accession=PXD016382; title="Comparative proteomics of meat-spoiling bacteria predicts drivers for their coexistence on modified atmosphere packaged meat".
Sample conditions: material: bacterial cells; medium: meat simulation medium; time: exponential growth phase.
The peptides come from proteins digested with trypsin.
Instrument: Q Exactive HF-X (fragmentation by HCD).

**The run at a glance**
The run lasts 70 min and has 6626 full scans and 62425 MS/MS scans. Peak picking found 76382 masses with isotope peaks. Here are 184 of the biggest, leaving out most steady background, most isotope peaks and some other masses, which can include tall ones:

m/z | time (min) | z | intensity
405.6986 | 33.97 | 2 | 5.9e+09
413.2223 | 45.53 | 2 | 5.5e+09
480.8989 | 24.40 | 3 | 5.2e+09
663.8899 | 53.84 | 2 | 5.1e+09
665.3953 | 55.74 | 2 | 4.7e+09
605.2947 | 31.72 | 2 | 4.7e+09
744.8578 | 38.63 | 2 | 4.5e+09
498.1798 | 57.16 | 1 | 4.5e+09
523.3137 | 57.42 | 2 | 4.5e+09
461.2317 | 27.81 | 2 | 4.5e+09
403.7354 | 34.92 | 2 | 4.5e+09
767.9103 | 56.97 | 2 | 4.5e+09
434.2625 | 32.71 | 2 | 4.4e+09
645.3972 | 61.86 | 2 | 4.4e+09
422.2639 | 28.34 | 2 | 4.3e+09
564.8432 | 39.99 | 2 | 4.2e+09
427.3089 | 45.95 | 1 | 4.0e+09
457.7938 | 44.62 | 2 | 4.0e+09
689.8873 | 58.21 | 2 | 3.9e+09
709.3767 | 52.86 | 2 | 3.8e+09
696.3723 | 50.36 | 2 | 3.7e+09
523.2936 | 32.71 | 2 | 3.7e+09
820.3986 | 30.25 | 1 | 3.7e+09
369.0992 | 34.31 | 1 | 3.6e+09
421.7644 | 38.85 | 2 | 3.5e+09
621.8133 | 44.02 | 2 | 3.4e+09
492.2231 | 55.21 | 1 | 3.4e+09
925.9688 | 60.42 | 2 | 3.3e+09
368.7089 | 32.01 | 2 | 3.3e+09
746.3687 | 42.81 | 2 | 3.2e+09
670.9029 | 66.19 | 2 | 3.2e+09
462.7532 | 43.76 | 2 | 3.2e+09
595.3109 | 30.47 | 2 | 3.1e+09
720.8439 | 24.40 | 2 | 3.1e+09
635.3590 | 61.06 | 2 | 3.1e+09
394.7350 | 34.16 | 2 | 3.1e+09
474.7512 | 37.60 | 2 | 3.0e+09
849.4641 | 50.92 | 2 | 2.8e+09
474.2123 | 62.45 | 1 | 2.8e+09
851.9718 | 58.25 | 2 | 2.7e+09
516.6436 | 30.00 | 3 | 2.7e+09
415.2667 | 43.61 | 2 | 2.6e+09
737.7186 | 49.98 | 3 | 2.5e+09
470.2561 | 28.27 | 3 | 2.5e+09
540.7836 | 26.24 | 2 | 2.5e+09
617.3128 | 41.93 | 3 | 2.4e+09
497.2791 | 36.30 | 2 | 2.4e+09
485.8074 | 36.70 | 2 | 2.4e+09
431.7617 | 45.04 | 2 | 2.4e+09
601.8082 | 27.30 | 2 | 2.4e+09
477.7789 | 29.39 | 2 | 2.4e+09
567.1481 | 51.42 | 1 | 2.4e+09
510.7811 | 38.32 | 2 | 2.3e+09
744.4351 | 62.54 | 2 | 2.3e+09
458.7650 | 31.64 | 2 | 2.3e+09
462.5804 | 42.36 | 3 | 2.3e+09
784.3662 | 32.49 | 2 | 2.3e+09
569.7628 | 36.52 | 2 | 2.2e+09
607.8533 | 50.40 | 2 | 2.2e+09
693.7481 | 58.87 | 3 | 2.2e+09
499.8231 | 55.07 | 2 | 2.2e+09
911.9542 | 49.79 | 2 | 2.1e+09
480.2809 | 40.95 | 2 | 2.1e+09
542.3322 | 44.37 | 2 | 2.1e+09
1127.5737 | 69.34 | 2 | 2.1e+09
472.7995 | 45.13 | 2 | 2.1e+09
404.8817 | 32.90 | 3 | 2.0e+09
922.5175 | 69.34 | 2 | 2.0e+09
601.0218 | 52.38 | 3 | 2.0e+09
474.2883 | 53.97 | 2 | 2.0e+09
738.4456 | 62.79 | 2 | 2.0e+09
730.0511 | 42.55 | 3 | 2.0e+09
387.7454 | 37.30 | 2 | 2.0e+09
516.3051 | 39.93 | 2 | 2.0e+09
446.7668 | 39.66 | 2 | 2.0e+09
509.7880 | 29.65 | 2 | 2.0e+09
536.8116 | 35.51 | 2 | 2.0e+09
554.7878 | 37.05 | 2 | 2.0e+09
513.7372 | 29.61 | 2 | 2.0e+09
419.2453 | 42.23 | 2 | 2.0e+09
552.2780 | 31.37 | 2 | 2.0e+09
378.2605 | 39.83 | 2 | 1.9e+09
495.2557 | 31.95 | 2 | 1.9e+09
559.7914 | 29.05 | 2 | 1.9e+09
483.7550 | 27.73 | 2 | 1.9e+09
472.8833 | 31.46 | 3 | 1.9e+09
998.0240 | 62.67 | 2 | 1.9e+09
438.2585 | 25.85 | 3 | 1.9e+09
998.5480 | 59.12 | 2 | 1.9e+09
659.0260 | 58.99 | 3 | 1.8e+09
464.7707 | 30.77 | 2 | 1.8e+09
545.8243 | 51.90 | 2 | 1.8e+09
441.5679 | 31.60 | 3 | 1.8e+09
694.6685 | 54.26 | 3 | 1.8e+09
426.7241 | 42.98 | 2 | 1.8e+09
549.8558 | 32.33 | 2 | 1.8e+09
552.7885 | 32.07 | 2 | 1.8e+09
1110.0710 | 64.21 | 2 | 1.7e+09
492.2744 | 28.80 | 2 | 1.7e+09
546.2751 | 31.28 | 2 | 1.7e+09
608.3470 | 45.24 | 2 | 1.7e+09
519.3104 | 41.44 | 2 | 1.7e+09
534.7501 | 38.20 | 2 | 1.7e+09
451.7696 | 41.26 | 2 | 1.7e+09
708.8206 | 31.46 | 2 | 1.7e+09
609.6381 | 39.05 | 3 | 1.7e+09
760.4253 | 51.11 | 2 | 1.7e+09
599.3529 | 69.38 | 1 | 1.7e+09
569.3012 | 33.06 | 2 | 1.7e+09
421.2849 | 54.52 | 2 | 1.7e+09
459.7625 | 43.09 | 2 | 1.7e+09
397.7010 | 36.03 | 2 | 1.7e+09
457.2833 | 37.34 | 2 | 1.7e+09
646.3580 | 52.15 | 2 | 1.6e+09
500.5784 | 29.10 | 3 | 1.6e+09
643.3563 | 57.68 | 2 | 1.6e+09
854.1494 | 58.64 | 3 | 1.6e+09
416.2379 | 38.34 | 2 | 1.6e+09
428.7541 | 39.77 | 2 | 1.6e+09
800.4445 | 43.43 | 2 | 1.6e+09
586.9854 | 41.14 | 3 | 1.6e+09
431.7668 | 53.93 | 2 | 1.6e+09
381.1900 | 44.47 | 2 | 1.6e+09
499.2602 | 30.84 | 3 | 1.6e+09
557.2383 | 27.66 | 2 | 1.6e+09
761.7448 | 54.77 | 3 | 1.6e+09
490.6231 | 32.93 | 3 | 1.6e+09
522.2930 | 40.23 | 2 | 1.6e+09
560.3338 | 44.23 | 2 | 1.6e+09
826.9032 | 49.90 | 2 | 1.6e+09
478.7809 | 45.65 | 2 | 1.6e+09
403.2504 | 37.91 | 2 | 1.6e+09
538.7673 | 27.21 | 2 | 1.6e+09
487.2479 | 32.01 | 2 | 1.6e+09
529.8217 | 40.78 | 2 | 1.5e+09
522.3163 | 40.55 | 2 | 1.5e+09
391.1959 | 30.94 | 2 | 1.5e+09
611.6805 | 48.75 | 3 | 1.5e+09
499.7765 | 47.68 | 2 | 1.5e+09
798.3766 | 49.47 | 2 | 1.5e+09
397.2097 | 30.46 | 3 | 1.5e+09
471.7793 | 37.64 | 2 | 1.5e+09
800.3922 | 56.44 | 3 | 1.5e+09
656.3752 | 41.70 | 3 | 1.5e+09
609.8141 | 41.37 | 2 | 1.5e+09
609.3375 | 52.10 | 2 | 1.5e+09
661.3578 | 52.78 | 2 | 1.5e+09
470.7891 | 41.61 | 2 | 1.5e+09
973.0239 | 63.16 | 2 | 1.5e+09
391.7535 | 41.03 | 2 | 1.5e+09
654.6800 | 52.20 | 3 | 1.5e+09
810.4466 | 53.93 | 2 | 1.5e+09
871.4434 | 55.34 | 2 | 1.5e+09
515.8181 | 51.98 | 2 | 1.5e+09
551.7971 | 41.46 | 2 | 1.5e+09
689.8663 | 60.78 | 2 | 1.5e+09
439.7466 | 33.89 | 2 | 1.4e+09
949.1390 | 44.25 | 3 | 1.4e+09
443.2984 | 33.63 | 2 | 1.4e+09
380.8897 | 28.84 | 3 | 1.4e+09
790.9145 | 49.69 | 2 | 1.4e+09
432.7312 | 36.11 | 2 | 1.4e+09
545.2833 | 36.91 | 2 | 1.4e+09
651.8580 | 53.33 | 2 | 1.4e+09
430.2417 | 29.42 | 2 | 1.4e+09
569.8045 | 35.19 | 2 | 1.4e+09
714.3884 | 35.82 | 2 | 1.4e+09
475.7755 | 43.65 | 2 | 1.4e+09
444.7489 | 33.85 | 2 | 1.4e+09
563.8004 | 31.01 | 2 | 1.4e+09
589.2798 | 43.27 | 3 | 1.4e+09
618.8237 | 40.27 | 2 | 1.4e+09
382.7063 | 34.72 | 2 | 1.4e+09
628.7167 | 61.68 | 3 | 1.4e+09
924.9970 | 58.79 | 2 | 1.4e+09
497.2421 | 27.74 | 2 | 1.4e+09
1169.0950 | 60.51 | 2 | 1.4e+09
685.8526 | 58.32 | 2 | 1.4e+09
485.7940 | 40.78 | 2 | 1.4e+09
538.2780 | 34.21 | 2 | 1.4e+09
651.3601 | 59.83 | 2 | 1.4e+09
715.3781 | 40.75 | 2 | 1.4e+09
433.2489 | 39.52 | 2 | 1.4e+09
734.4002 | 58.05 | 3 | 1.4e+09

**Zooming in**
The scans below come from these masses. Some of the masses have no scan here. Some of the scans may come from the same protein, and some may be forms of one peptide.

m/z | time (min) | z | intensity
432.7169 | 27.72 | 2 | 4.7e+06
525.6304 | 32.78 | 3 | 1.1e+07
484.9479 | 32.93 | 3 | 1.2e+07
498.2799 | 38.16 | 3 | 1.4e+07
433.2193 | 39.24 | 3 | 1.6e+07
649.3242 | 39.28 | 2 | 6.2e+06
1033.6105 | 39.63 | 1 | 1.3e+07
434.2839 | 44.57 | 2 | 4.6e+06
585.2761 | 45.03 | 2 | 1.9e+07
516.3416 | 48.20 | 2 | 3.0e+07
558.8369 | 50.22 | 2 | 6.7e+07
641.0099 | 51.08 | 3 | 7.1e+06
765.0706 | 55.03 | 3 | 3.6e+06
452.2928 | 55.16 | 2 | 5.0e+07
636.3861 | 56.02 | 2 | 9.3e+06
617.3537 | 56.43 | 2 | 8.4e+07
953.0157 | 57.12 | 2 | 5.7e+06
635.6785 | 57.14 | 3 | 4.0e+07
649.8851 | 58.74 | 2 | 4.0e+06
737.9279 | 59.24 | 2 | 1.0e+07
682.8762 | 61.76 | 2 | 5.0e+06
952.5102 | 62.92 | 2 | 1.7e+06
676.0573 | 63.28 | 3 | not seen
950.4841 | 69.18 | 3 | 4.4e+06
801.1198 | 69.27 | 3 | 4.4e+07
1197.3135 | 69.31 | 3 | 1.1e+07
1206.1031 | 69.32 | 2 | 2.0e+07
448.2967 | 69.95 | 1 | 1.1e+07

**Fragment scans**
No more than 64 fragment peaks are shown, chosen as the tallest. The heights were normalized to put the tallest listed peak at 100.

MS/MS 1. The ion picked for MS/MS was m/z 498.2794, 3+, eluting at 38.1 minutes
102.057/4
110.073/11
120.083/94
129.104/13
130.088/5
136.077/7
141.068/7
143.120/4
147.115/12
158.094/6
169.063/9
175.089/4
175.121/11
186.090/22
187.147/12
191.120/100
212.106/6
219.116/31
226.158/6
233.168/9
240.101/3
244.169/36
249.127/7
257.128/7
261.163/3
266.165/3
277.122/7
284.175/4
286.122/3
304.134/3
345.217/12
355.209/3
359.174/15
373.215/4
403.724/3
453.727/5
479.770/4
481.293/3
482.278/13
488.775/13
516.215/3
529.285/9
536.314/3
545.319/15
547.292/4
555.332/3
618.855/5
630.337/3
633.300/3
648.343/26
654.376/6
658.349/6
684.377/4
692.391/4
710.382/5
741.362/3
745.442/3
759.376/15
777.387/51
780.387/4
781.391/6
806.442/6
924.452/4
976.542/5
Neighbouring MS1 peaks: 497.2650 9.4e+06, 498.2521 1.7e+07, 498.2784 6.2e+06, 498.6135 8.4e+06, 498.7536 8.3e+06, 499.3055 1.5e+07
Sequence: KIDQAGAVGYIETK
Estimated probability: 30%
Ions assigned:
* 147.115 = y1
* 136.077 = imm Y
* 130.088 = y1-NH3
* 710.382 = y6
* 102.057 = imm E
* 684.377 = b7

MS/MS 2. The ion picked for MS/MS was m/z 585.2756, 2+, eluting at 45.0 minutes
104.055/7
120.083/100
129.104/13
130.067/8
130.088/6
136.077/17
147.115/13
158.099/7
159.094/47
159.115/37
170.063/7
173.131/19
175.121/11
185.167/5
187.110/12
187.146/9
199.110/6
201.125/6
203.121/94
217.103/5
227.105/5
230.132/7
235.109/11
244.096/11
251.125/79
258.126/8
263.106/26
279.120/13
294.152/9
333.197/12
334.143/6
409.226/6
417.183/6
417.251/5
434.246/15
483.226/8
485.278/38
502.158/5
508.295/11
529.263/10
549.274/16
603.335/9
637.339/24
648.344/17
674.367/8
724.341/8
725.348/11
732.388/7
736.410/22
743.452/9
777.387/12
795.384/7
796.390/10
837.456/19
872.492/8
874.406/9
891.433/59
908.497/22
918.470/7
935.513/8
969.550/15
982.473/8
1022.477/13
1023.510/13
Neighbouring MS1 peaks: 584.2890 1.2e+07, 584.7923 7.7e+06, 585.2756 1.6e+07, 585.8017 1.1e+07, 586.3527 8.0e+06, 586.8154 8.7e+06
Sequence: FMNEVDTWK
Estimated probability: 99%
Ions assigned:
* 120.083 = imm F
* 251.125 = a2
* 891.433 = y7
* 159.094 = imm W
* 648.344 = y5
* 549.274 = y4
* 434.246 = y3
* 147.115 = y1
* 1022.477 = y8
* 279.120 = b2
* 129.104 = y1-H2O
* 777.387 = y6
* 333.197 = y2
* 874.406 = y7-NH3
* 104.055 = imm M
* 130.088 = y1-NH3
Apparently also in the isolation window: FDATVEVAYR (2+, m/z 585.80): y1 175.121, b2 263.106, b3 334.143, y3 409.226, y4 508.295, y5 637.339, y6 736.410, y7 837.456, y8 908.497

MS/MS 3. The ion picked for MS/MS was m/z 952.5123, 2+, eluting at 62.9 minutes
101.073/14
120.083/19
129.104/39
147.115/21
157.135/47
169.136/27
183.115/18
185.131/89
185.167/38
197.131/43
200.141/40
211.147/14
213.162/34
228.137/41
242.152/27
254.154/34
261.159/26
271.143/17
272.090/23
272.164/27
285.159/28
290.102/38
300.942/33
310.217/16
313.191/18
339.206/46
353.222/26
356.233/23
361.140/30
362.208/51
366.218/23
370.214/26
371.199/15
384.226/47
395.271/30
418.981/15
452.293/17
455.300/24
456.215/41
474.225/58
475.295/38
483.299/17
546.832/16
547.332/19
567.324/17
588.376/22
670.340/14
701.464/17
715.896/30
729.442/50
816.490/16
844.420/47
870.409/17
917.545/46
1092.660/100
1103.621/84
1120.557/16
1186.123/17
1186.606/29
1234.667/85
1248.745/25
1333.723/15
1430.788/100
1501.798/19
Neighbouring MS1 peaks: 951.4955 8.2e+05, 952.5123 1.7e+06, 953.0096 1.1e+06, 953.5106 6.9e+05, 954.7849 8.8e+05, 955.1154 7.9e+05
Sequence: IASSDPVMWTDILLTNK
Estimated probability: 99%
Ions assigned:
* 1430.788 = y12
* 185.131 = b2
* 1234.667 = y10
* 1103.621 = y9
* 474.225 = b5
* 362.208 = y3
* 157.135 = a2
* 917.545 = y8
* 197.131 = int. PV
* 456.215 = b5-H2O
* 129.104 = y1-H2O
* 290.102 = int. SSD
* 475.295 = y4
* 254.154 = b3-H2O
* 361.140 = int. ASSD
* 715.896 = y12++
* 169.136 = int. PV-CO
* 272.164 = b3
* 261.159 = y2
* 272.090 = int. SSD-H2O
* 588.376 = y5
* 147.115 = y1
* 701.464 = y6
* 816.490 = y7
* 1333.723 = y11
* 670.340 = b7

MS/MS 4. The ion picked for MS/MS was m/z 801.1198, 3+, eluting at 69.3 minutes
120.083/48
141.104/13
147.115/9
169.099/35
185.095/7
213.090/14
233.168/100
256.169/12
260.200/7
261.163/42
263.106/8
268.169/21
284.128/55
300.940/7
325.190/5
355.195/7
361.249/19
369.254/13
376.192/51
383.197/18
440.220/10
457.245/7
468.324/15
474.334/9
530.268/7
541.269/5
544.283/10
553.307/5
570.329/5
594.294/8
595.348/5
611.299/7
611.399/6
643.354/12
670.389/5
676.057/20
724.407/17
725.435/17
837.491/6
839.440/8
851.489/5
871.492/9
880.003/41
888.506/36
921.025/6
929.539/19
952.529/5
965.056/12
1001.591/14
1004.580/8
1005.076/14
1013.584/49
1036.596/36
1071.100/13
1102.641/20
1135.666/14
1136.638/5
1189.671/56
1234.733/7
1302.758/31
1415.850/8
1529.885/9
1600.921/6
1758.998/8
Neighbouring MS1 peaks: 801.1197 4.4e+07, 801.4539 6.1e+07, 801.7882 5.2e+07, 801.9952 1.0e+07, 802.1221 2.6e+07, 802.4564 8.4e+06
Sequence: IFDPAVGTANLLSTIYNHLTLK
Estimated probability: 99%
Ions assigned:
* 233.168 = a2
* 1189.671 = y10
* 284.128 = int. DPA
* 376.192 = b3
* 1013.584 = y19++
* 120.083 = imm F
* 261.163 = b2
* 880.003 = y16++
* 888.506 = y7
* 169.099 = int. PA
* 1302.758 = y11
* 268.169 = int. PAV
* 676.057 = y19+++
* 1102.641 = y9
* 929.539 = y17++
* 361.249 = y3
* 383.197 = int. DPAV
* 725.435 = y6
* 1005.076 = y19-NH3++
* 1001.591 = y8
* 213.090 = int. DP
* 1071.100 = y20++
* 141.104 = int. PA-CO
* 965.056 = y18++
* 643.354 = b6
* 544.283 = b5
* 871.492 = y16-NH3++
* 474.334 = y4
* 147.115 = y1
* 1529.885 = y13
* 1004.580 = y19-H2O++
* 1415.850 = y12
* 263.106 = int. FD
* 1758.998 = y16
* 260.200 = y2
* 185.095 = int. DP-CO
* 921.025 = y17-NH3++
* 611.399 = y5
* 1600.921 = y14
* 851.489 = y15++
* 325.190 = int. PAVG

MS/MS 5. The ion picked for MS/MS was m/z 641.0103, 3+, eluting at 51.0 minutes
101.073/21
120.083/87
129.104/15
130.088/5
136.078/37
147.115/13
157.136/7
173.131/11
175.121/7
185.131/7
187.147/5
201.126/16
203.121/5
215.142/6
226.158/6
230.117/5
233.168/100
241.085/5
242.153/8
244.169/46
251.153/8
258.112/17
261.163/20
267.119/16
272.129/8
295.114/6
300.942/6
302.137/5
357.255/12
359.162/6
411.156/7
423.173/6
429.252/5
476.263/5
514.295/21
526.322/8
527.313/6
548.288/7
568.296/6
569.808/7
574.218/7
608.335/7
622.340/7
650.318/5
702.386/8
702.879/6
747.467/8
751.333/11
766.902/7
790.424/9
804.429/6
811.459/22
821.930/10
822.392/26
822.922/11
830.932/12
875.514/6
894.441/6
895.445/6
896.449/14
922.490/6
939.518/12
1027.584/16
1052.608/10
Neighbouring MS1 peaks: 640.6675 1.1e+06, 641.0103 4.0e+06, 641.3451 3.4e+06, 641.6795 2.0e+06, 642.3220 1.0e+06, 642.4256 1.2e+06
Sequence: FIQETSYLQGM(ox)LHLPK
Estimated probability: 99%
Ions assigned:
* 233.168 = a2
* 120.083 = imm F
* 244.169 = y2
* 136.078 = imm Y
* 811.459 = y7
* 101.073 = imm Q
* 261.163 = b2
* 258.112 = int. QE
* 129.104 = y1-H2O
* 147.115 = y1
* 357.255 = y3
* 939.518 = y8
* 830.932 = y14++
* 821.930 = y14-H2O++
* 1052.608 = y9
* 242.153 = int. IQ
* 702.386 = y12++
* 251.153 = int. LH
* 766.902 = y13++
* 608.335 = y10++
* 359.162 = int. QET
* 226.158 = y2-H2O
* 922.490 = y8-NH3
* 130.088 = y1-NH3
* 230.117 = int. QE-CO

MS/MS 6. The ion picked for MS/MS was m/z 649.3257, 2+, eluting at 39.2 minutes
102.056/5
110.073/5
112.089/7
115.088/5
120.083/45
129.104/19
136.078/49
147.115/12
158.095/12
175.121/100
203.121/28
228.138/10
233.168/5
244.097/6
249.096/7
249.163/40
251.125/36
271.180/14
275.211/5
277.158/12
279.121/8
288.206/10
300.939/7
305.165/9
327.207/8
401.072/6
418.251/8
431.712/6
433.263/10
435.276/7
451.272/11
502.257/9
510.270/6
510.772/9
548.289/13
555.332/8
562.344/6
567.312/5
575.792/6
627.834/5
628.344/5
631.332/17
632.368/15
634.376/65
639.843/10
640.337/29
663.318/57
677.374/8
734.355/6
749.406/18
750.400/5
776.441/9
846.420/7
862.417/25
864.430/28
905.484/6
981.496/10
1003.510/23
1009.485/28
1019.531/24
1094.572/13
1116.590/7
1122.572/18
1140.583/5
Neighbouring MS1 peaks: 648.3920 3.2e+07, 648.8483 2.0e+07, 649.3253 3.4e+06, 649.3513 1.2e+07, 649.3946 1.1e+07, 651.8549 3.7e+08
Compared with scan 2, the neutral mass is about 128.10 Da heavier. The peaks in common include scan 2's b2 and y1. Moved by the same mass: that scan's y3 to 562.344 (y4 here), y4 to 677.374 (y5 here), y5 to 776.441 (y6 here), y6 to 905.484 (y7 here), y7 to 1019.531 (y8 here).
Sequence: FMNEVDTWKK
Estimated probability: 99%
Ions assigned:
* 120.083 = imm F
* 251.125 = a2
* 1019.531 = y8
* 129.104 = y1-H2O
* 147.115 = y1
* 776.441 = y6
* 279.121 = b2
* 677.374 = y5
* 575.792 = y9++
* 510.270 = y8++
* 905.484 = y7
* 562.344 = y4
* 275.211 = y2
* 102.056 = imm E

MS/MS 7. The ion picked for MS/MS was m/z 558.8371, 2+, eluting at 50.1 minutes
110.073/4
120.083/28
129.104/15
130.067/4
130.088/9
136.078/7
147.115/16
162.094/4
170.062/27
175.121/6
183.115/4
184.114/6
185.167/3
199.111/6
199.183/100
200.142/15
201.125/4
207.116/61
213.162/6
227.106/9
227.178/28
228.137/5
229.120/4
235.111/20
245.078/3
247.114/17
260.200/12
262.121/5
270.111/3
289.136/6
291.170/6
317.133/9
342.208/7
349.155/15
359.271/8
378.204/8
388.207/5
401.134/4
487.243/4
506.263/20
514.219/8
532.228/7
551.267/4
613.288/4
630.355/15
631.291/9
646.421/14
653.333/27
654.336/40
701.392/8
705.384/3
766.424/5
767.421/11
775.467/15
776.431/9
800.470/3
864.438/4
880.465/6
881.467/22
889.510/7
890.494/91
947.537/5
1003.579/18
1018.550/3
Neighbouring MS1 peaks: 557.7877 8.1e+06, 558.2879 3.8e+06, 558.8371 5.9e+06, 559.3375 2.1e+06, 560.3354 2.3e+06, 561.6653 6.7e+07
Sequence: LLDESSLVLK
Estimated probability: 99%
Ions assigned:
* 199.183 = a2
* 890.494 = y8
* 227.178 = b2
* 1003.579 = y9
* 147.115 = y1
* 775.467 = y7
* 129.104 = y1-H2O
* 646.421 = y6
* 260.200 = y2
* 130.088 = y1-NH3
* 359.271 = y3
* 342.208 = b3
Apparently also in the isolation window: SFNIFGASGSK (2+, m/z 557.79): b2 235.111, y3 291.170, b3 349.155, y4 378.204, y6 506.263, y7 653.333, y8 766.424, y9 880.465

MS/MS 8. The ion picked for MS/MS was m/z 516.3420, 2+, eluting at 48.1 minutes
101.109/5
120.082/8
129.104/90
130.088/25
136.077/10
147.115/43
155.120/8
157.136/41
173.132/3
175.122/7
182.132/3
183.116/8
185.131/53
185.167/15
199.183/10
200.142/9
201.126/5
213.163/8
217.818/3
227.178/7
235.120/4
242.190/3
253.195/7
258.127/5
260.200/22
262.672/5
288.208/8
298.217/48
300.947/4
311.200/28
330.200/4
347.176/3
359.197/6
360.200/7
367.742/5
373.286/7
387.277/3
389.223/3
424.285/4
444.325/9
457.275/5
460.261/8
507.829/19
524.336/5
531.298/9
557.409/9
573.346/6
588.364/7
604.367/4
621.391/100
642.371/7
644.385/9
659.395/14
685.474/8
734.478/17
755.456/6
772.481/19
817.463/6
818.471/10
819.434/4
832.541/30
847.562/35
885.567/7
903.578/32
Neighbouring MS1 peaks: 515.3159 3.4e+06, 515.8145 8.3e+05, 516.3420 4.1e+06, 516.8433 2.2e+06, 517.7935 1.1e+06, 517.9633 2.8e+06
Sequence: KAFQLALLK
Estimated probability: 99%
Ions assigned:
* 129.104 = y1-H2O
* 298.217 = int. LAL
* 147.115 = y1
* 903.578 = y8
* 832.541 = y7
* 130.088 = y1-NH3
* 260.200 = y2
* 772.481 = b7
* 507.829 = parent-NH3++
* 659.395 = b6
* 444.325 = y4
* 200.142 = b2
* 557.409 = y5
* 120.082 = imm F
* 685.474 = y6
* 460.261 = int. AFQL
* 183.116 = b2-NH3
* 373.286 = y3
* 885.567 = b8
* 588.364 = b5
* 642.371 = b6-NH3
* 755.456 = b7-NH3
* 101.109 = a1
* 330.200 = b6++
* 182.132 = b2-H2O
* 347.176 = int. AFQ
* 242.190 = y2-H2O
* 389.223 = int. FQL

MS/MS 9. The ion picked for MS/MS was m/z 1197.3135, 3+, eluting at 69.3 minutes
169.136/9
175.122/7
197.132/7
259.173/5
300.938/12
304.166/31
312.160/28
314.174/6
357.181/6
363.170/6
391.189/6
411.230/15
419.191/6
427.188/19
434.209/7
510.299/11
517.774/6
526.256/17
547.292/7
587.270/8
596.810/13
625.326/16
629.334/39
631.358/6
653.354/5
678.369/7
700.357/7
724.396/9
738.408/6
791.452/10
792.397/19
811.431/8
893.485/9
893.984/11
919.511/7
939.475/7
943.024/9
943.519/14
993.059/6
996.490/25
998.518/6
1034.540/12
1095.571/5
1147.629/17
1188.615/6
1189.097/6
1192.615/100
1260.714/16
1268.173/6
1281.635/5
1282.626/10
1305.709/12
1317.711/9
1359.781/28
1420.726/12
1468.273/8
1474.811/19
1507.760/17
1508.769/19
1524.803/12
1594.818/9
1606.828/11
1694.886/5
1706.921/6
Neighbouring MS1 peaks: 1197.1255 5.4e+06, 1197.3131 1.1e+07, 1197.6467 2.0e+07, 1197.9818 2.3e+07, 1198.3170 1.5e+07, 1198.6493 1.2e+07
Sequence: LIHQDAIQDLLVDPVDVVVSDLPVGFYPLDER
Estimated probability: 99%
Ions assigned:
* 1192.615 = y10
* 629.334 = y5
* 304.166 = y2
* 312.160 = int. VDP
* 1359.781 = b12
* 996.490 = y8
* 792.397 = y6
* 1508.769 = y13 iso1
* 427.188 = int. DPVD
* 1474.811 = b13
* 1507.760 = y13
* 1147.629 = b10
* 1260.714 = b11
* 411.230 = int. VDPV
* 943.519 = b17++ iso1
* 596.810 = y10++
* 1420.726 = y12
* 1305.709 = y11
* 1034.540 = b9
* 510.299 = int. PVDVV
* 893.984 = y16-H2O++
* 1606.828 = y14
* 791.452 = b7
* 169.136 = int. PV-CO
* 1317.711 = b25-NH3++
* 943.024 = b17++
* 893.485 = b16++
* 939.475 = y7
* 919.511 = b8
* 175.122 = y1
* 197.132 = int. PV
* 678.369 = b6
* 517.774 = b9++
* 419.191 = y3
* 314.174 = int. VDV
* 357.181 = int. IQD
* 653.354 = y11++
* 1095.571 = y9

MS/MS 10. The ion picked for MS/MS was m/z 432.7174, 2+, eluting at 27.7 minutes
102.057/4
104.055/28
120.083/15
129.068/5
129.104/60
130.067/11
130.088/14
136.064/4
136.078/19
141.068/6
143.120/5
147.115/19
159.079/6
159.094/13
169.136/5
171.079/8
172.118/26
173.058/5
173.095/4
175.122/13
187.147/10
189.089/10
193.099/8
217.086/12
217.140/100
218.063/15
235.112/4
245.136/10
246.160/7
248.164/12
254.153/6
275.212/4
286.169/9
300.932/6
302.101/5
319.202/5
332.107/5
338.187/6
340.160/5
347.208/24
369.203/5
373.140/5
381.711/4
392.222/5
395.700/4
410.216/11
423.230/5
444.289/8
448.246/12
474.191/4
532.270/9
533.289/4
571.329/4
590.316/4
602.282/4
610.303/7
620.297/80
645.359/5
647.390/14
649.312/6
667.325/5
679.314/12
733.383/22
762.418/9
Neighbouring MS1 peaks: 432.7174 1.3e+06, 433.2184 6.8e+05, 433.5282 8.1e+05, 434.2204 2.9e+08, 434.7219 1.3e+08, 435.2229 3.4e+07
Sequence: MIGDEATK
Estimated probability: 99%
Ions assigned:
* 217.140 = a2
* 620.297 = y6
* 129.104 = y1-H2O
* 104.055 = imm M
* 733.383 = y7
* 147.115 = y1
* 130.088 = y1-NH3
* 248.164 = y2
* 448.246 = y4
* 245.136 = b2
* 319.202 = y3
* 302.101 = int. GDE
* 373.140 = int. GDEA
* 602.282 = y6-H2O
* 102.057 = imm E

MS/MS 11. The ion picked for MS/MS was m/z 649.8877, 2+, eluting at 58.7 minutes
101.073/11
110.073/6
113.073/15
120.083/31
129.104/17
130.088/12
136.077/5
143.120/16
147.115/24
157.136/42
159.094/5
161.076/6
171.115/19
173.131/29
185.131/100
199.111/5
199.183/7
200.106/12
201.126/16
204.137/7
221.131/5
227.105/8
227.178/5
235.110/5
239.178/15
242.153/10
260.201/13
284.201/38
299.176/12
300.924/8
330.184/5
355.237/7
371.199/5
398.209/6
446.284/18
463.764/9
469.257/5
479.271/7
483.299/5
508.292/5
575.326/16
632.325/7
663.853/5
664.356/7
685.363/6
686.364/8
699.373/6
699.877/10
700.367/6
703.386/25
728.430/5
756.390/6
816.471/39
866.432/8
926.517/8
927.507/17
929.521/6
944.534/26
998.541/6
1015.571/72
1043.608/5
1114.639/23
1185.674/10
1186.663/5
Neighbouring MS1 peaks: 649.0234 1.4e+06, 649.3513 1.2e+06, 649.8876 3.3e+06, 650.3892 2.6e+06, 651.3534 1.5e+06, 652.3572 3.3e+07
Sequence: LAVAQLQEWLK
Estimated probability: 99%
Ions assigned:
* 185.131 = b2
* 1015.571 = y8
* 157.136 = a2
* 816.471 = y6
* 284.201 = b3
* 944.534 = y7
* 703.386 = y5
* 147.115 = y1
* 1114.639 = y9
* 171.115 = int. AV
* 446.284 = y3
* 129.104 = y1-H2O
* 927.507 = y7-NH3
* 575.326 = y4
* 143.120 = int. AV-CO
* 260.201 = y2
* 130.088 = y1-NH3
* 200.106 = int. AQ
* 299.176 = int. VAQ
* 101.073 = imm Q
* 242.153 = int. QL
* 1185.674 = y10
* 463.764 = y7-H2O++
* 926.517 = y7-H2O
* 686.364 = y5-NH3
* 355.237 = b4
* 998.541 = y8-NH3
* 159.094 = imm W
* 371.199 = int. LQE
* 483.299 = b5
* 508.292 = y8++

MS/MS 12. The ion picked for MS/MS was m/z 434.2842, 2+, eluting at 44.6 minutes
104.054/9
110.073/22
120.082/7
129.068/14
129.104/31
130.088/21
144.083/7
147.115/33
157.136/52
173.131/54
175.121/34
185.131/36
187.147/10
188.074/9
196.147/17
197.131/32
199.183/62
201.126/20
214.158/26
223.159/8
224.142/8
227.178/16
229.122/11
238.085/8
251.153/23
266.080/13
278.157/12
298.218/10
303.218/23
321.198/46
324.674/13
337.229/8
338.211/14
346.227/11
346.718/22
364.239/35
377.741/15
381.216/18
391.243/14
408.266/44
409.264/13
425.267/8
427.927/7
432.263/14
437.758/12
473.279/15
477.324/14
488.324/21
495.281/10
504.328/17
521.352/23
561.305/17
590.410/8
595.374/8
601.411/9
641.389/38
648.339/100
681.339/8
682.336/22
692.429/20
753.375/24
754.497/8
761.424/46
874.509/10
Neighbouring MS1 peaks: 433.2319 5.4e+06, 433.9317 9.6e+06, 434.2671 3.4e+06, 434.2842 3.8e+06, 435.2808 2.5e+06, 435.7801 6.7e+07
Sequence: LLHLLMK
Estimated probability: 99%
Ions assigned:
* 199.183 = a2
* 321.198 = y5++
* 641.389 = y5
* 364.239 = b3
* 147.115 = y1
* 129.104 = y1-H2O
* 110.073 = imm H
* 130.088 = y1-NH3
* 504.328 = y4
* 227.178 = b2
* 377.741 = y6++
* 477.324 = b4
* 391.243 = y3
* 278.157 = y2
* 346.227 = b3-H2O
* 495.281 = int. HLLM
* 104.054 = imm M
* 590.410 = b5

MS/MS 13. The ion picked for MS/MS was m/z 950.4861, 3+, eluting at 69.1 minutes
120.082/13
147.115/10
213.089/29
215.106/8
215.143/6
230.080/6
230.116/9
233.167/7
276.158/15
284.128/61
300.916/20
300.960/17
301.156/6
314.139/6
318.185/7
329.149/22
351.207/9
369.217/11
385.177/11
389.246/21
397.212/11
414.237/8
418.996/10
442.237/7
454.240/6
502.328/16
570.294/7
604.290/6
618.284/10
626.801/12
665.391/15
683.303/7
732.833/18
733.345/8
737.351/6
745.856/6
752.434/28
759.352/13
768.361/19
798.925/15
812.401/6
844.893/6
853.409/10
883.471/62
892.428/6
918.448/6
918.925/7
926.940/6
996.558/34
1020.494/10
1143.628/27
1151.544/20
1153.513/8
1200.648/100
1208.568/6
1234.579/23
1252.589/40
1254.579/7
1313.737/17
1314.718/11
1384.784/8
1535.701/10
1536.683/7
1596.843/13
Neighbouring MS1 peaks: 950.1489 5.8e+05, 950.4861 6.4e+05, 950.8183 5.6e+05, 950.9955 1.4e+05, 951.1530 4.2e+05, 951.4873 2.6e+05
Sequence: VDNLQANHQMTPDAIGFIMSYIIEK picked at isotope +1
Estimated probability: 99%
Ions assigned:
* 1200.648 = y10
* 883.471 = y7
* 284.128 = int. PDA
* 1252.589 = b11
* 996.558 = y8
* 213.089 = int. PD
* 752.434 = y6
* 1143.628 = y9
* 1234.579 = b11-H2O
* 329.149 = b3
* 389.246 = y3
* 1151.544 = b10
* 768.361 = b14++
* 732.833 = b13++
* 1313.737 = y11
* 502.328 = y4
* 276.158 = y2
* 798.925 = y14++
* 665.391 = y5
* 1596.843 = y14
* 120.082 = imm F
* 759.352 = b14-H2O++
* 626.801 = b11++
* 385.177 = int. TPDA
* 397.212 = int. PDAI
* 147.115 = y1
* 618.284 = b11-NH3++
* 1020.494 = b9
* 853.409 = b16++
* 1535.701 = b14
* 215.106 = b2
* 414.237 = a4
* 1384.784 = y12
* 442.237 = b4
* 318.185 = int. IGF
* 570.294 = b5
* 926.940 = b17++
* 844.893 = b16-NH3++
* 230.080 = int. DN
* 892.428 = b8
* 737.351 = b7-H2O
* 314.139 = int. TPD
* 301.156 = a3
* 918.448 = b17-NH3++

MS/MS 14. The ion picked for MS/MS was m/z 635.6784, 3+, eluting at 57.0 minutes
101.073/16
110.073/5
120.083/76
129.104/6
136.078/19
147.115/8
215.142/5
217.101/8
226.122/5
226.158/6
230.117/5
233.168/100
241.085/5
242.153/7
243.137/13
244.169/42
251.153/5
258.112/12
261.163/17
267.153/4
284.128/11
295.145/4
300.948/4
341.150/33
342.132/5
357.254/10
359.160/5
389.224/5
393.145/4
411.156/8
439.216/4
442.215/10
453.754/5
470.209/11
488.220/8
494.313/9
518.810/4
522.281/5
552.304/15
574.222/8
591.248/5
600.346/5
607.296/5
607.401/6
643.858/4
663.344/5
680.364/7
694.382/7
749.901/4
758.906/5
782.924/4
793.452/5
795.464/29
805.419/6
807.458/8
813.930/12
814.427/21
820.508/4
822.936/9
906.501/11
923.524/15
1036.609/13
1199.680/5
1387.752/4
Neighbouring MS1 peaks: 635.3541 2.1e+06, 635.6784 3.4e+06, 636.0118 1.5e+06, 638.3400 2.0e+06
Relative to scan 5, the neutral mass is about 16.00 Da lighter. The peaks in common include that scan's b2, y1, y2 and y3. Moved by the same mass, divided by the ion's charge: scan 5's y7 to 795.464, y8 to 923.524, y9 to 1036.609, y10++ to 600.346, y12++ to 694.382.
Sequence: FIQETSYLQGMLHLPK
Estimated probability: 99%
Ions assigned:
* 233.168 = a2
* 120.083 = imm F
* 244.169 = y2
* 341.150 = int. QET-H2O
* 795.464 = y7
* 814.427 = y14-NH3++
* 136.078 = imm Y
* 261.163 = b2
* 101.073 = imm Q
* 923.524 = y8
* 1036.609 = y9
* 813.930 = y14-H2O++
* 258.112 = int. QE
* 906.501 = y8-NH3
* 357.254 = y3
* 494.313 = y4
* 822.936 = y14++
* 147.115 = y1
* 694.382 = y12++
* 242.153 = int. IQ
* 226.158 = y2-H2O
* 129.104 = y1-H2O
* 607.401 = y5
* 453.754 = y8-NH3++
* 389.224 = b3
* 758.906 = y13++
* 359.160 = int. QET
* 600.346 = y10++
* 1199.680 = y10
* 110.073 = imm H
* 230.117 = int. QE-CO
* 251.153 = int. LH
* 439.216 = int. GMLH
* 1387.752 = y12
* 643.858 = y11++
* 518.810 = y9++
* 749.901 = y13-H2O++

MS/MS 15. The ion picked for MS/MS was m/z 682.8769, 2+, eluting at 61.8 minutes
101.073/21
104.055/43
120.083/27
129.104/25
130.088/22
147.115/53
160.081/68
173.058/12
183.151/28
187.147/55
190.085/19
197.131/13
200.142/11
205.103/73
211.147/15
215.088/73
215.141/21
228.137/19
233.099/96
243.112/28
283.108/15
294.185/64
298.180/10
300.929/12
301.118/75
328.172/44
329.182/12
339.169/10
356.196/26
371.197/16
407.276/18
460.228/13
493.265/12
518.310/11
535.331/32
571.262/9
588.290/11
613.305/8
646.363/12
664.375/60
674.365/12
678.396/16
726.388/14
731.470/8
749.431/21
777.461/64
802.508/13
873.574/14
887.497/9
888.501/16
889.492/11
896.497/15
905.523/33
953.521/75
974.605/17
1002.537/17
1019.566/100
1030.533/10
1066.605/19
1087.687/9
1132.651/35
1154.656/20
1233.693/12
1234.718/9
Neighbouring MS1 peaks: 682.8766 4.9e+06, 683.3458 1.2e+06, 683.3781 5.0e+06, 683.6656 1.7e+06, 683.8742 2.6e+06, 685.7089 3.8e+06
Sequence: MTINQIEQLFK
Estimated probability: 99%
Ions assigned:
* 1019.566 = y8
* 233.099 = b2
* 215.088 = b2-H2O
* 205.103 = a2
* 294.185 = y2
* 777.461 = y6
* 664.375 = y5
* 187.147 = int. TI-CO
* 147.115 = y1
* 328.172 = b3-H2O
* 104.055 = imm M
* 1132.651 = y9
* 905.523 = y7
* 535.331 = y4
* 243.112 = int. NQ
* 120.083 = imm F
* 356.196 = int. INQ
* 129.104 = y1-H2O
* 130.088 = y1-NH3
* 215.141 = int. TI
* 101.073 = imm Q
* 228.137 = int. IN
* 1002.537 = y8-NH3
* 888.501 = y7-NH3
* 371.197 = int. QIE
* 460.228 = b4
* 197.131 = int. TI-H2O
* 646.363 = y5-H2O
* 1233.693 = y10
* 674.365 = parent-NH3++
* 588.290 = b5
* 200.142 = int. IN-CO
* 571.262 = b5-NH3

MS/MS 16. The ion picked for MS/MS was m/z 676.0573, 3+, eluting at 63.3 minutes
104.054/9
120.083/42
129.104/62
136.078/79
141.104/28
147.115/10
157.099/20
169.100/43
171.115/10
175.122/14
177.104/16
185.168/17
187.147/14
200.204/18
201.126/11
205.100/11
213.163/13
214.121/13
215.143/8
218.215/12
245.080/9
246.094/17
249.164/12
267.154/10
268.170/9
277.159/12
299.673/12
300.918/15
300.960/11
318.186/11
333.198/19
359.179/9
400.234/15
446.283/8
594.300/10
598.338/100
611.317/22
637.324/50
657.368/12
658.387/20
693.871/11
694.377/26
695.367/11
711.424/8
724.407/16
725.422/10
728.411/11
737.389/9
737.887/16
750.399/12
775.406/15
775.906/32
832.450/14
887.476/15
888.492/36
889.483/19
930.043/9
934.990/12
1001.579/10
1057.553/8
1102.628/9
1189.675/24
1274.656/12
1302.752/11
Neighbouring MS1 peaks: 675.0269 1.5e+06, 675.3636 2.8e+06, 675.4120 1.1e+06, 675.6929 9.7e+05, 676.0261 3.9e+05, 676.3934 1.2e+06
Relative to scan 4, the neutral mass is about 375.19 Da lighter. Recurring here: scan 4's y1, y6, y7, y8, y9, y10 and y11. Moved by the same mass: scan 4's b5 to 169.100 (b2 here), b6 to 268.170 (b3 here).
Sequence: PAVGTANLLSTIYNHLTLK
Estimated probability: 99%
Ions assigned:
* 136.078 = imm Y
* 129.104 = y1-H2O
* 169.100 = b2
* 888.492 = y7
* 141.104 = a2
* 1189.675 = y10
* 611.317 = b7
* 724.407 = b8
* 1302.752 = y11
* 1001.579 = y8
* 725.422 = y6
* 594.300 = b7-NH3
* 147.115 = y1
* 268.170 = b3
* 1102.628 = y9

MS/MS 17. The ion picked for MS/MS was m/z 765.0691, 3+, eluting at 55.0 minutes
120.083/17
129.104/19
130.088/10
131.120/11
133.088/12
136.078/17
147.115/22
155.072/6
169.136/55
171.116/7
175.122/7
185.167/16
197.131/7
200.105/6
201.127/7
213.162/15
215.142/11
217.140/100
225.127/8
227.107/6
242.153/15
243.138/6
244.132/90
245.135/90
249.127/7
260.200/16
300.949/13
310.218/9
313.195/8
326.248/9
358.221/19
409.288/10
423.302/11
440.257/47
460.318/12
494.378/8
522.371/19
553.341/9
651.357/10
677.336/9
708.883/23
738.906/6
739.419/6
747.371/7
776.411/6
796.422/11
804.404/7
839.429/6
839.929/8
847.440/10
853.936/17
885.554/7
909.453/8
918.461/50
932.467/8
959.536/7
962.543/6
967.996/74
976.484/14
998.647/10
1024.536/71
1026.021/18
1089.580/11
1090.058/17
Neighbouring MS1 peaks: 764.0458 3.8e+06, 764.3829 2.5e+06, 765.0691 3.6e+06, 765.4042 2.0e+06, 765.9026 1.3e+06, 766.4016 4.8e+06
Sequence: IMIVEDDETIRESVSDSLLK picked at isotope +1
Estimated probability: 99%
Ions assigned:
* 217.140 = a2
* 245.135 = b2
* 967.996 = y17++
* 1024.536 = y18++
* 918.461 = y16++
* 147.115 = y1
* 129.104 = y1-H2O
* 358.221 = b3
* 853.936 = y15++
* 1090.058 = y19++
* 185.167 = int. IV-CO
* 260.200 = y2
* 213.162 = int. IV
* 460.318 = y4
* 796.422 = y14++
* 215.142 = int. TI
* 130.088 = y1-NH3
* 909.453 = y16-H2O++
* 201.127 = int. SL
* 197.131 = int. TI-H2O
* 738.906 = y13++

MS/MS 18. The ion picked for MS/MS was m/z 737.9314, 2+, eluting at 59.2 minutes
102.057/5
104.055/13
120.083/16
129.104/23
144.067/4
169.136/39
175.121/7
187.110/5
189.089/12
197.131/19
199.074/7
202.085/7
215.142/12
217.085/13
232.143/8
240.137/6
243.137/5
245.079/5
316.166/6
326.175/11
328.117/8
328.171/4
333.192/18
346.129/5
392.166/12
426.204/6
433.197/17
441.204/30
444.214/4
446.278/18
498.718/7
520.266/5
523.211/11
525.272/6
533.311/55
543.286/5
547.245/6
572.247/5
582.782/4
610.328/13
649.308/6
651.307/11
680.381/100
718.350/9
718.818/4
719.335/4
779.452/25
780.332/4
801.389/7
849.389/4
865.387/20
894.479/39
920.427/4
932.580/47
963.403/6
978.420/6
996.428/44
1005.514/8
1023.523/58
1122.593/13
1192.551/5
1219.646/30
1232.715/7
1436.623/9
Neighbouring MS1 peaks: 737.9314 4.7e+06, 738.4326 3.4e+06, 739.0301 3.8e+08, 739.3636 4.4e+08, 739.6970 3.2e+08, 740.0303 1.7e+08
Sequence: EISNVPILFISSR
Estimated probability: 90%
Ions assigned:
* 120.083 = imm F
* 215.142 = a2
* 175.121 = y1
* 1232.715 = y11
* 426.204 = b4-H2O
* 525.272 = b5-H2O
* 543.286 = b5
* 243.137 = b2
* 102.057 = a1
* 444.214 = b4

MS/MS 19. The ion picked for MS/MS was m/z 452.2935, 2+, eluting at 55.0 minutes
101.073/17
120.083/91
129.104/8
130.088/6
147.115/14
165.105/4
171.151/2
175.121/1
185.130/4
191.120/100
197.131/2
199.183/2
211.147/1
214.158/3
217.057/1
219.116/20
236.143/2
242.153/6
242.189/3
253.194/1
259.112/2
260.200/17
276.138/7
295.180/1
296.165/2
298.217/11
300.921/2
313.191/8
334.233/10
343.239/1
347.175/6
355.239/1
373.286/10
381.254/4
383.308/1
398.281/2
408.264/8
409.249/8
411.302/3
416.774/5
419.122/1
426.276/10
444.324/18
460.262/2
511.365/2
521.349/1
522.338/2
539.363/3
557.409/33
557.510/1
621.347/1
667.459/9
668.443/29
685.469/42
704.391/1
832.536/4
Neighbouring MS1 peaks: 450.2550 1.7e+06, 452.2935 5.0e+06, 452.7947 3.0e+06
Against scan 8, the neutral mass is about 128.10 Da lighter. Recurring here: that scan's y1, y2, y3, y4, y5, y6 and y7. Shifted by that mass: scan 8's b5 to 460.262 (b4 here).
Sequence: AFQLALLK
Estimated probability: 99%
Ions assigned:
* 191.120 = a2
* 120.083 = imm F
* 685.469 = y6
* 557.409 = y5
* 668.443 = y6-NH3
* 219.116 = b2
* 444.324 = y4
* 260.200 = y2
* 101.073 = imm Q
* 147.115 = y1
* 298.217 = int. LAL
* 373.286 = y3
* 426.276 = int. QLAL
* 313.191 = int. QLA
* 408.264 = y7-NH3++
* 129.104 = y1-H2O
* 276.138 = int. FQ
* 130.088 = y1-NH3
* 242.153 = int. QL
* 347.175 = b3
* 416.774 = y7++
* 185.130 = int. LA
* 832.536 = y7
* 411.302 = int. LALL
* 214.158 = int. QL-CO
* 242.189 = y2-H2O
* 460.262 = b4
* 343.239 = y6++

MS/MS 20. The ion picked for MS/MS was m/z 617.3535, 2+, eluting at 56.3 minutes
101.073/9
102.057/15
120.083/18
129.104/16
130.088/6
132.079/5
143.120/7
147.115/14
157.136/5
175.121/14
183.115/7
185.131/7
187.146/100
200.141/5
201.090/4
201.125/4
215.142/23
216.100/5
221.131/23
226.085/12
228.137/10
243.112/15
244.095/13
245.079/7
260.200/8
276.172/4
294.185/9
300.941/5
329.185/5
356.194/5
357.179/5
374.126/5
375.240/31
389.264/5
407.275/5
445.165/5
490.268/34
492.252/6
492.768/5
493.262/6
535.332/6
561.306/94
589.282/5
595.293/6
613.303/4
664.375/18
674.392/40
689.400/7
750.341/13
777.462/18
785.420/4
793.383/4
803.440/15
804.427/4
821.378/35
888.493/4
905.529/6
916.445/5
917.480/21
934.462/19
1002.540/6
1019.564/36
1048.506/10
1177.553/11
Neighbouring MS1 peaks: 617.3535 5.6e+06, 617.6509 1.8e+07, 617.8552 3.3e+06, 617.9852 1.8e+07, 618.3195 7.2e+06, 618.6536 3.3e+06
Compared with scan 15, this peptide measures about 131.05 Da lighter. The peaks in common include that scan's y1, y2, y4, y5, y6 and y8. Shifted by that mass: that scan's b4 to 329.185 (b3 here).
Sequence: TINQIEQLFK
Estimated probability: 99%
Ions assigned:
* 187.146 = a2
* 1019.564 = y8
* 215.142 = b2
* 120.083 = imm F
* 664.375 = y5
* 777.462 = y6
* 129.104 = y1-H2O
* 102.057 = imm E
* 147.115 = y1
* 101.073 = imm Q
* 294.185 = y2
* 1002.540 = y8-NH3
* 130.088 = y1-NH3
* 535.332 = y4
* 329.185 = b3
* 356.194 = int. INQ
* 276.172 = y2-H2O
* 888.493 = y7-NH3
Apparently also in the isolation window: KTFDEEALNELADSIR (3+, m/z 617.65): y1 175.121, y3 375.240, y4 490.268, b4 492.252, y5 561.306, y6 674.392, b6 750.341, y7 803.440, b7 821.378, y8 917.480, b8 934.462, b9 1048.506, b10 1177.553

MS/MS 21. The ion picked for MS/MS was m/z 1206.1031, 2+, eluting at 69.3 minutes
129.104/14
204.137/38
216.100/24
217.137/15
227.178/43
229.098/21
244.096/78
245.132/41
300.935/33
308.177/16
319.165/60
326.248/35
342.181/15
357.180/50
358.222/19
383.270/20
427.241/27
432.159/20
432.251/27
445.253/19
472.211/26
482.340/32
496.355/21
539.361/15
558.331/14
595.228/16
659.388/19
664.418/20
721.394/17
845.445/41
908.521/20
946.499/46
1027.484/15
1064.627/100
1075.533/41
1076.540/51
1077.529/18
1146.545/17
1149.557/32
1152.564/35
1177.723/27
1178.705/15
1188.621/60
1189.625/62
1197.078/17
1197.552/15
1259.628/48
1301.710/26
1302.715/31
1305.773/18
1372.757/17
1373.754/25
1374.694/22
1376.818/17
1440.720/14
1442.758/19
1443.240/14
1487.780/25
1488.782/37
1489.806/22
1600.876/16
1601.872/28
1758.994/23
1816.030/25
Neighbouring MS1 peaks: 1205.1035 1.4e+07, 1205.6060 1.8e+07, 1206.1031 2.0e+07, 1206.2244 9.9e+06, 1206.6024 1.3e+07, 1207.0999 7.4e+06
Sequence: NELDSSYLDALLETGENLIDGK picked at isotope +2
Estimated probability: 99%
Ions assigned:
* 244.096 = b2
* 1189.625 = y11 iso1
* 1188.621 = y11
* 319.165 = y3
* 1076.540 = y10 iso1
* 357.180 = b3
* 946.499 = y9
* 1075.533 = y10
* 845.445 = y8
* 204.137 = y2
* 1488.782 = y14 iso1
* 1302.715 = y12 iso1
* 1601.872 = y15 iso1
* 432.251 = y4
* 472.211 = b4
* 1301.710 = y12
* 1487.780 = y14
* 1373.754 = y13 iso1
* 216.100 = a2
* 659.388 = y6
* 1372.757 = y13
* 1600.876 = y15
* 129.104 = y1-H2O

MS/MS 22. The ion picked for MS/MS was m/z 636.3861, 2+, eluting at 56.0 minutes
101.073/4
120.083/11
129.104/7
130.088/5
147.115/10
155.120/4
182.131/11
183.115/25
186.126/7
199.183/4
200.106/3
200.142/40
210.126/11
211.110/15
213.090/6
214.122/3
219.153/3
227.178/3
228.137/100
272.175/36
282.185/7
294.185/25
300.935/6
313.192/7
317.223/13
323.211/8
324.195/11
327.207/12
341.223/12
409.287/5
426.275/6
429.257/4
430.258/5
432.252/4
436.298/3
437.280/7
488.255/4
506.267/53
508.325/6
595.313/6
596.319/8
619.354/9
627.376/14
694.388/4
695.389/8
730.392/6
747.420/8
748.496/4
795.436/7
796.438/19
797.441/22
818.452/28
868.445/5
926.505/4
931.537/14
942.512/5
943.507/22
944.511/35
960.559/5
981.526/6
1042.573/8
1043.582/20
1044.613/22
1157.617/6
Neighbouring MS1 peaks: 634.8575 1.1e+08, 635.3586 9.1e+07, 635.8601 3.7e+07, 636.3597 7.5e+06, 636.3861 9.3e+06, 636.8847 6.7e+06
Sequence: QVLLAQIPDFK
Estimated probability: 90%
Ions assigned:
* 228.137 = b2
* 506.267 = y4
* 200.142 = a2
* 818.452 = y7
* 294.185 = y2
* 1044.613 = y9
* 211.110 = b2-NH3
* 627.376 = parent-H2O++
* 931.537 = y8
* 341.223 = b3
* 210.126 = b2-H2O
* 120.083 = imm F
* 324.195 = b3-NH3
* 147.115 = y1
* 619.354 = y5
* 747.420 = y6
* 323.211 = b3-H2O
* 313.192 = int. LAQ
* 437.280 = b4-NH3
* 129.104 = y1-H2O
* 730.392 = y6-NH3
* 213.090 = int. PD
* 426.275 = int. LLAQ
* 508.325 = b5-NH3
* 960.559 = b9-H2O
* 130.088 = y1-NH3
* 488.255 = y4-H2O
* 101.073 = a1
* 199.183 = int. LL-CO
* 227.178 = int. LL
* 200.106 = int. AQ
* 436.298 = b4-H2O

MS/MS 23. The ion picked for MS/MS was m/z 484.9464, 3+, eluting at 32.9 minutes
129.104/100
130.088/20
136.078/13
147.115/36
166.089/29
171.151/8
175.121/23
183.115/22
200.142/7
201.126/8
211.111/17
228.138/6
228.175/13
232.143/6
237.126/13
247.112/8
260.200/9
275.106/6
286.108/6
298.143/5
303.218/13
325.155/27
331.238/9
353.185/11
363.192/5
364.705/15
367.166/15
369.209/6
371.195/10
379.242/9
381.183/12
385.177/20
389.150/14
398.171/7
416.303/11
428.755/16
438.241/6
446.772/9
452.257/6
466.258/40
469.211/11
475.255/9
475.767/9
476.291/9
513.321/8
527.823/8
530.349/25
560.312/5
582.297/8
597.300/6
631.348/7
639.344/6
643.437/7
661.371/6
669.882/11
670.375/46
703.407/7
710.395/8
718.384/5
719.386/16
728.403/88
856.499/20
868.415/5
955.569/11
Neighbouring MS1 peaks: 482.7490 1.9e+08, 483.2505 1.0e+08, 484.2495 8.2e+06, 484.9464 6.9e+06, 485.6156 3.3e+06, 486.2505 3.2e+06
Sequence: unassigned

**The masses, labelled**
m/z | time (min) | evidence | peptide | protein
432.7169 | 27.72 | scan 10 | MIGDEATK | Class I SAM-dependent methyltransferase (A0AAW9JX71)
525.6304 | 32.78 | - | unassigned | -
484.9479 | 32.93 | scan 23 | unassigned | -
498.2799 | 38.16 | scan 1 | KIDQAGAVGYIETK (only a guess) | Response regulator transcription factor (A0AAW9K7A6), if the peptide is right
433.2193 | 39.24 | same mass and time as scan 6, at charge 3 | FMNEVDTWKK | Class I SAM-dependent methyltransferase (A0AAW9JX71)
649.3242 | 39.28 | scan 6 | FMNEVDTWKK | Class I SAM-dependent methyltransferase (A0AAW9JX71)
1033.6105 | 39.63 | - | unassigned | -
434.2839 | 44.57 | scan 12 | LLHLLMK | Response regulator transcription factor (A0AAW9K7A6)
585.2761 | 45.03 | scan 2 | FMNEVDTWK | Class I SAM-dependent methyltransferase (A0AAW9JX71)
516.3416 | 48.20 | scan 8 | KAFQLALLK | Class I SAM-dependent methyltransferase (A0AAW9JX71)
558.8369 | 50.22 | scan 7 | LLDESSLVLK | Class I SAM-dependent methyltransferase (A0AAW9JX71)
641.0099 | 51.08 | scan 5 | FIQETSYLQGM(ox)LHLPK | Class I SAM-dependent methyltransferase (A0AAW9JX71)
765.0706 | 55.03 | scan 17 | IMIVEDDETIRESVSDSLLK picked at isotope +1 | Response regulator transcription factor (A0AAW9K7A6)
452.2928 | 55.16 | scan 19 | AFQLALLK | Class I SAM-dependent methyltransferase (A0AAW9JX71)
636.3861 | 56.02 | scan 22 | QVLLAQIPDFK | Class I SAM-dependent methyltransferase (A0AAW9JX71)
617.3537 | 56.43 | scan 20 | TINQIEQLFK | Class I SAM-dependent methyltransferase (A0AAW9JX71)
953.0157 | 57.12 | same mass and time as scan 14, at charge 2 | FIQETSYLQGMLHLPK | Class I SAM-dependent methyltransferase (A0AAW9JX71)
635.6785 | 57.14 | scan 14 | FIQETSYLQGMLHLPK | Class I SAM-dependent methyltransferase (A0AAW9JX71)
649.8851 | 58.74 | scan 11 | LAVAQLQEWLK | Prephenate dehydrogenase (A0AAW9JZR2)
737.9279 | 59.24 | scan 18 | EISNVPILFISSR | Response regulator transcription factor (A0AAW9K7A6)
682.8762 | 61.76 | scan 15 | MTINQIEQLFK | Class I SAM-dependent methyltransferase (A0AAW9JX71)
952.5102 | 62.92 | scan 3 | IASSDPVMWTDILLTNK | Prephenate dehydrogenase (A0AAW9JZR2)
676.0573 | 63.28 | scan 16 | PAVGTANLLSTIYNHLTLK | Class I SAM-dependent methyltransferase (A0AAW9JX71)
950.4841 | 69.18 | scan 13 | VDNLQANHQMTPDAIGFIMSYIIEK picked at isotope +1 | Class I SAM-dependent methyltransferase (A0AAW9JX71)
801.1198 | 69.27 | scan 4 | IFDPAVGTANLLSTIYNHLTLK | Class I SAM-dependent methyltransferase (A0AAW9JX71)
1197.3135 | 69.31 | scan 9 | LIHQDAIQDLLVDPVDVVVSDLPVGFYPLDER | Class I SAM-dependent methyltransferase (A0AAW9JX71)
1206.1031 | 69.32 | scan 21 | NELDSSYLDALLETGENLIDGK picked at isotope +2 | Class I SAM-dependent methyltransferase (A0AAW9JX71)
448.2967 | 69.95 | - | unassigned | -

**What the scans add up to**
- Scans 2, 4, 5, 6, 7, 8, 9, 10, 13, 14, 15, 16, 19, 20, 21 and 22: 15 peptides of Class I SAM-dependent methyltransferase (RAK27_16390, A0AAW9JX71). These scans cover residues 1-43, 79-87, 91-123, 126-147, 179-210, 263-278, 305-315 and 323-332 of its 335 residues.
- Scans 3 and 11: 2 peptides of Prephenate dehydrogenase (RAK27_03170, A0AAW9JZR2). These scans cover residues 158-168 and 228-244 of its 370 residues.
- Scans 12, 17 and 18: 3 peptides of Response regulator transcription factor (RAK27_15770, A0AAW9K7A6). These scans cover residues 4-23, 69-81 and 160-166 of its 224 residues. Scan 1 may belong here too.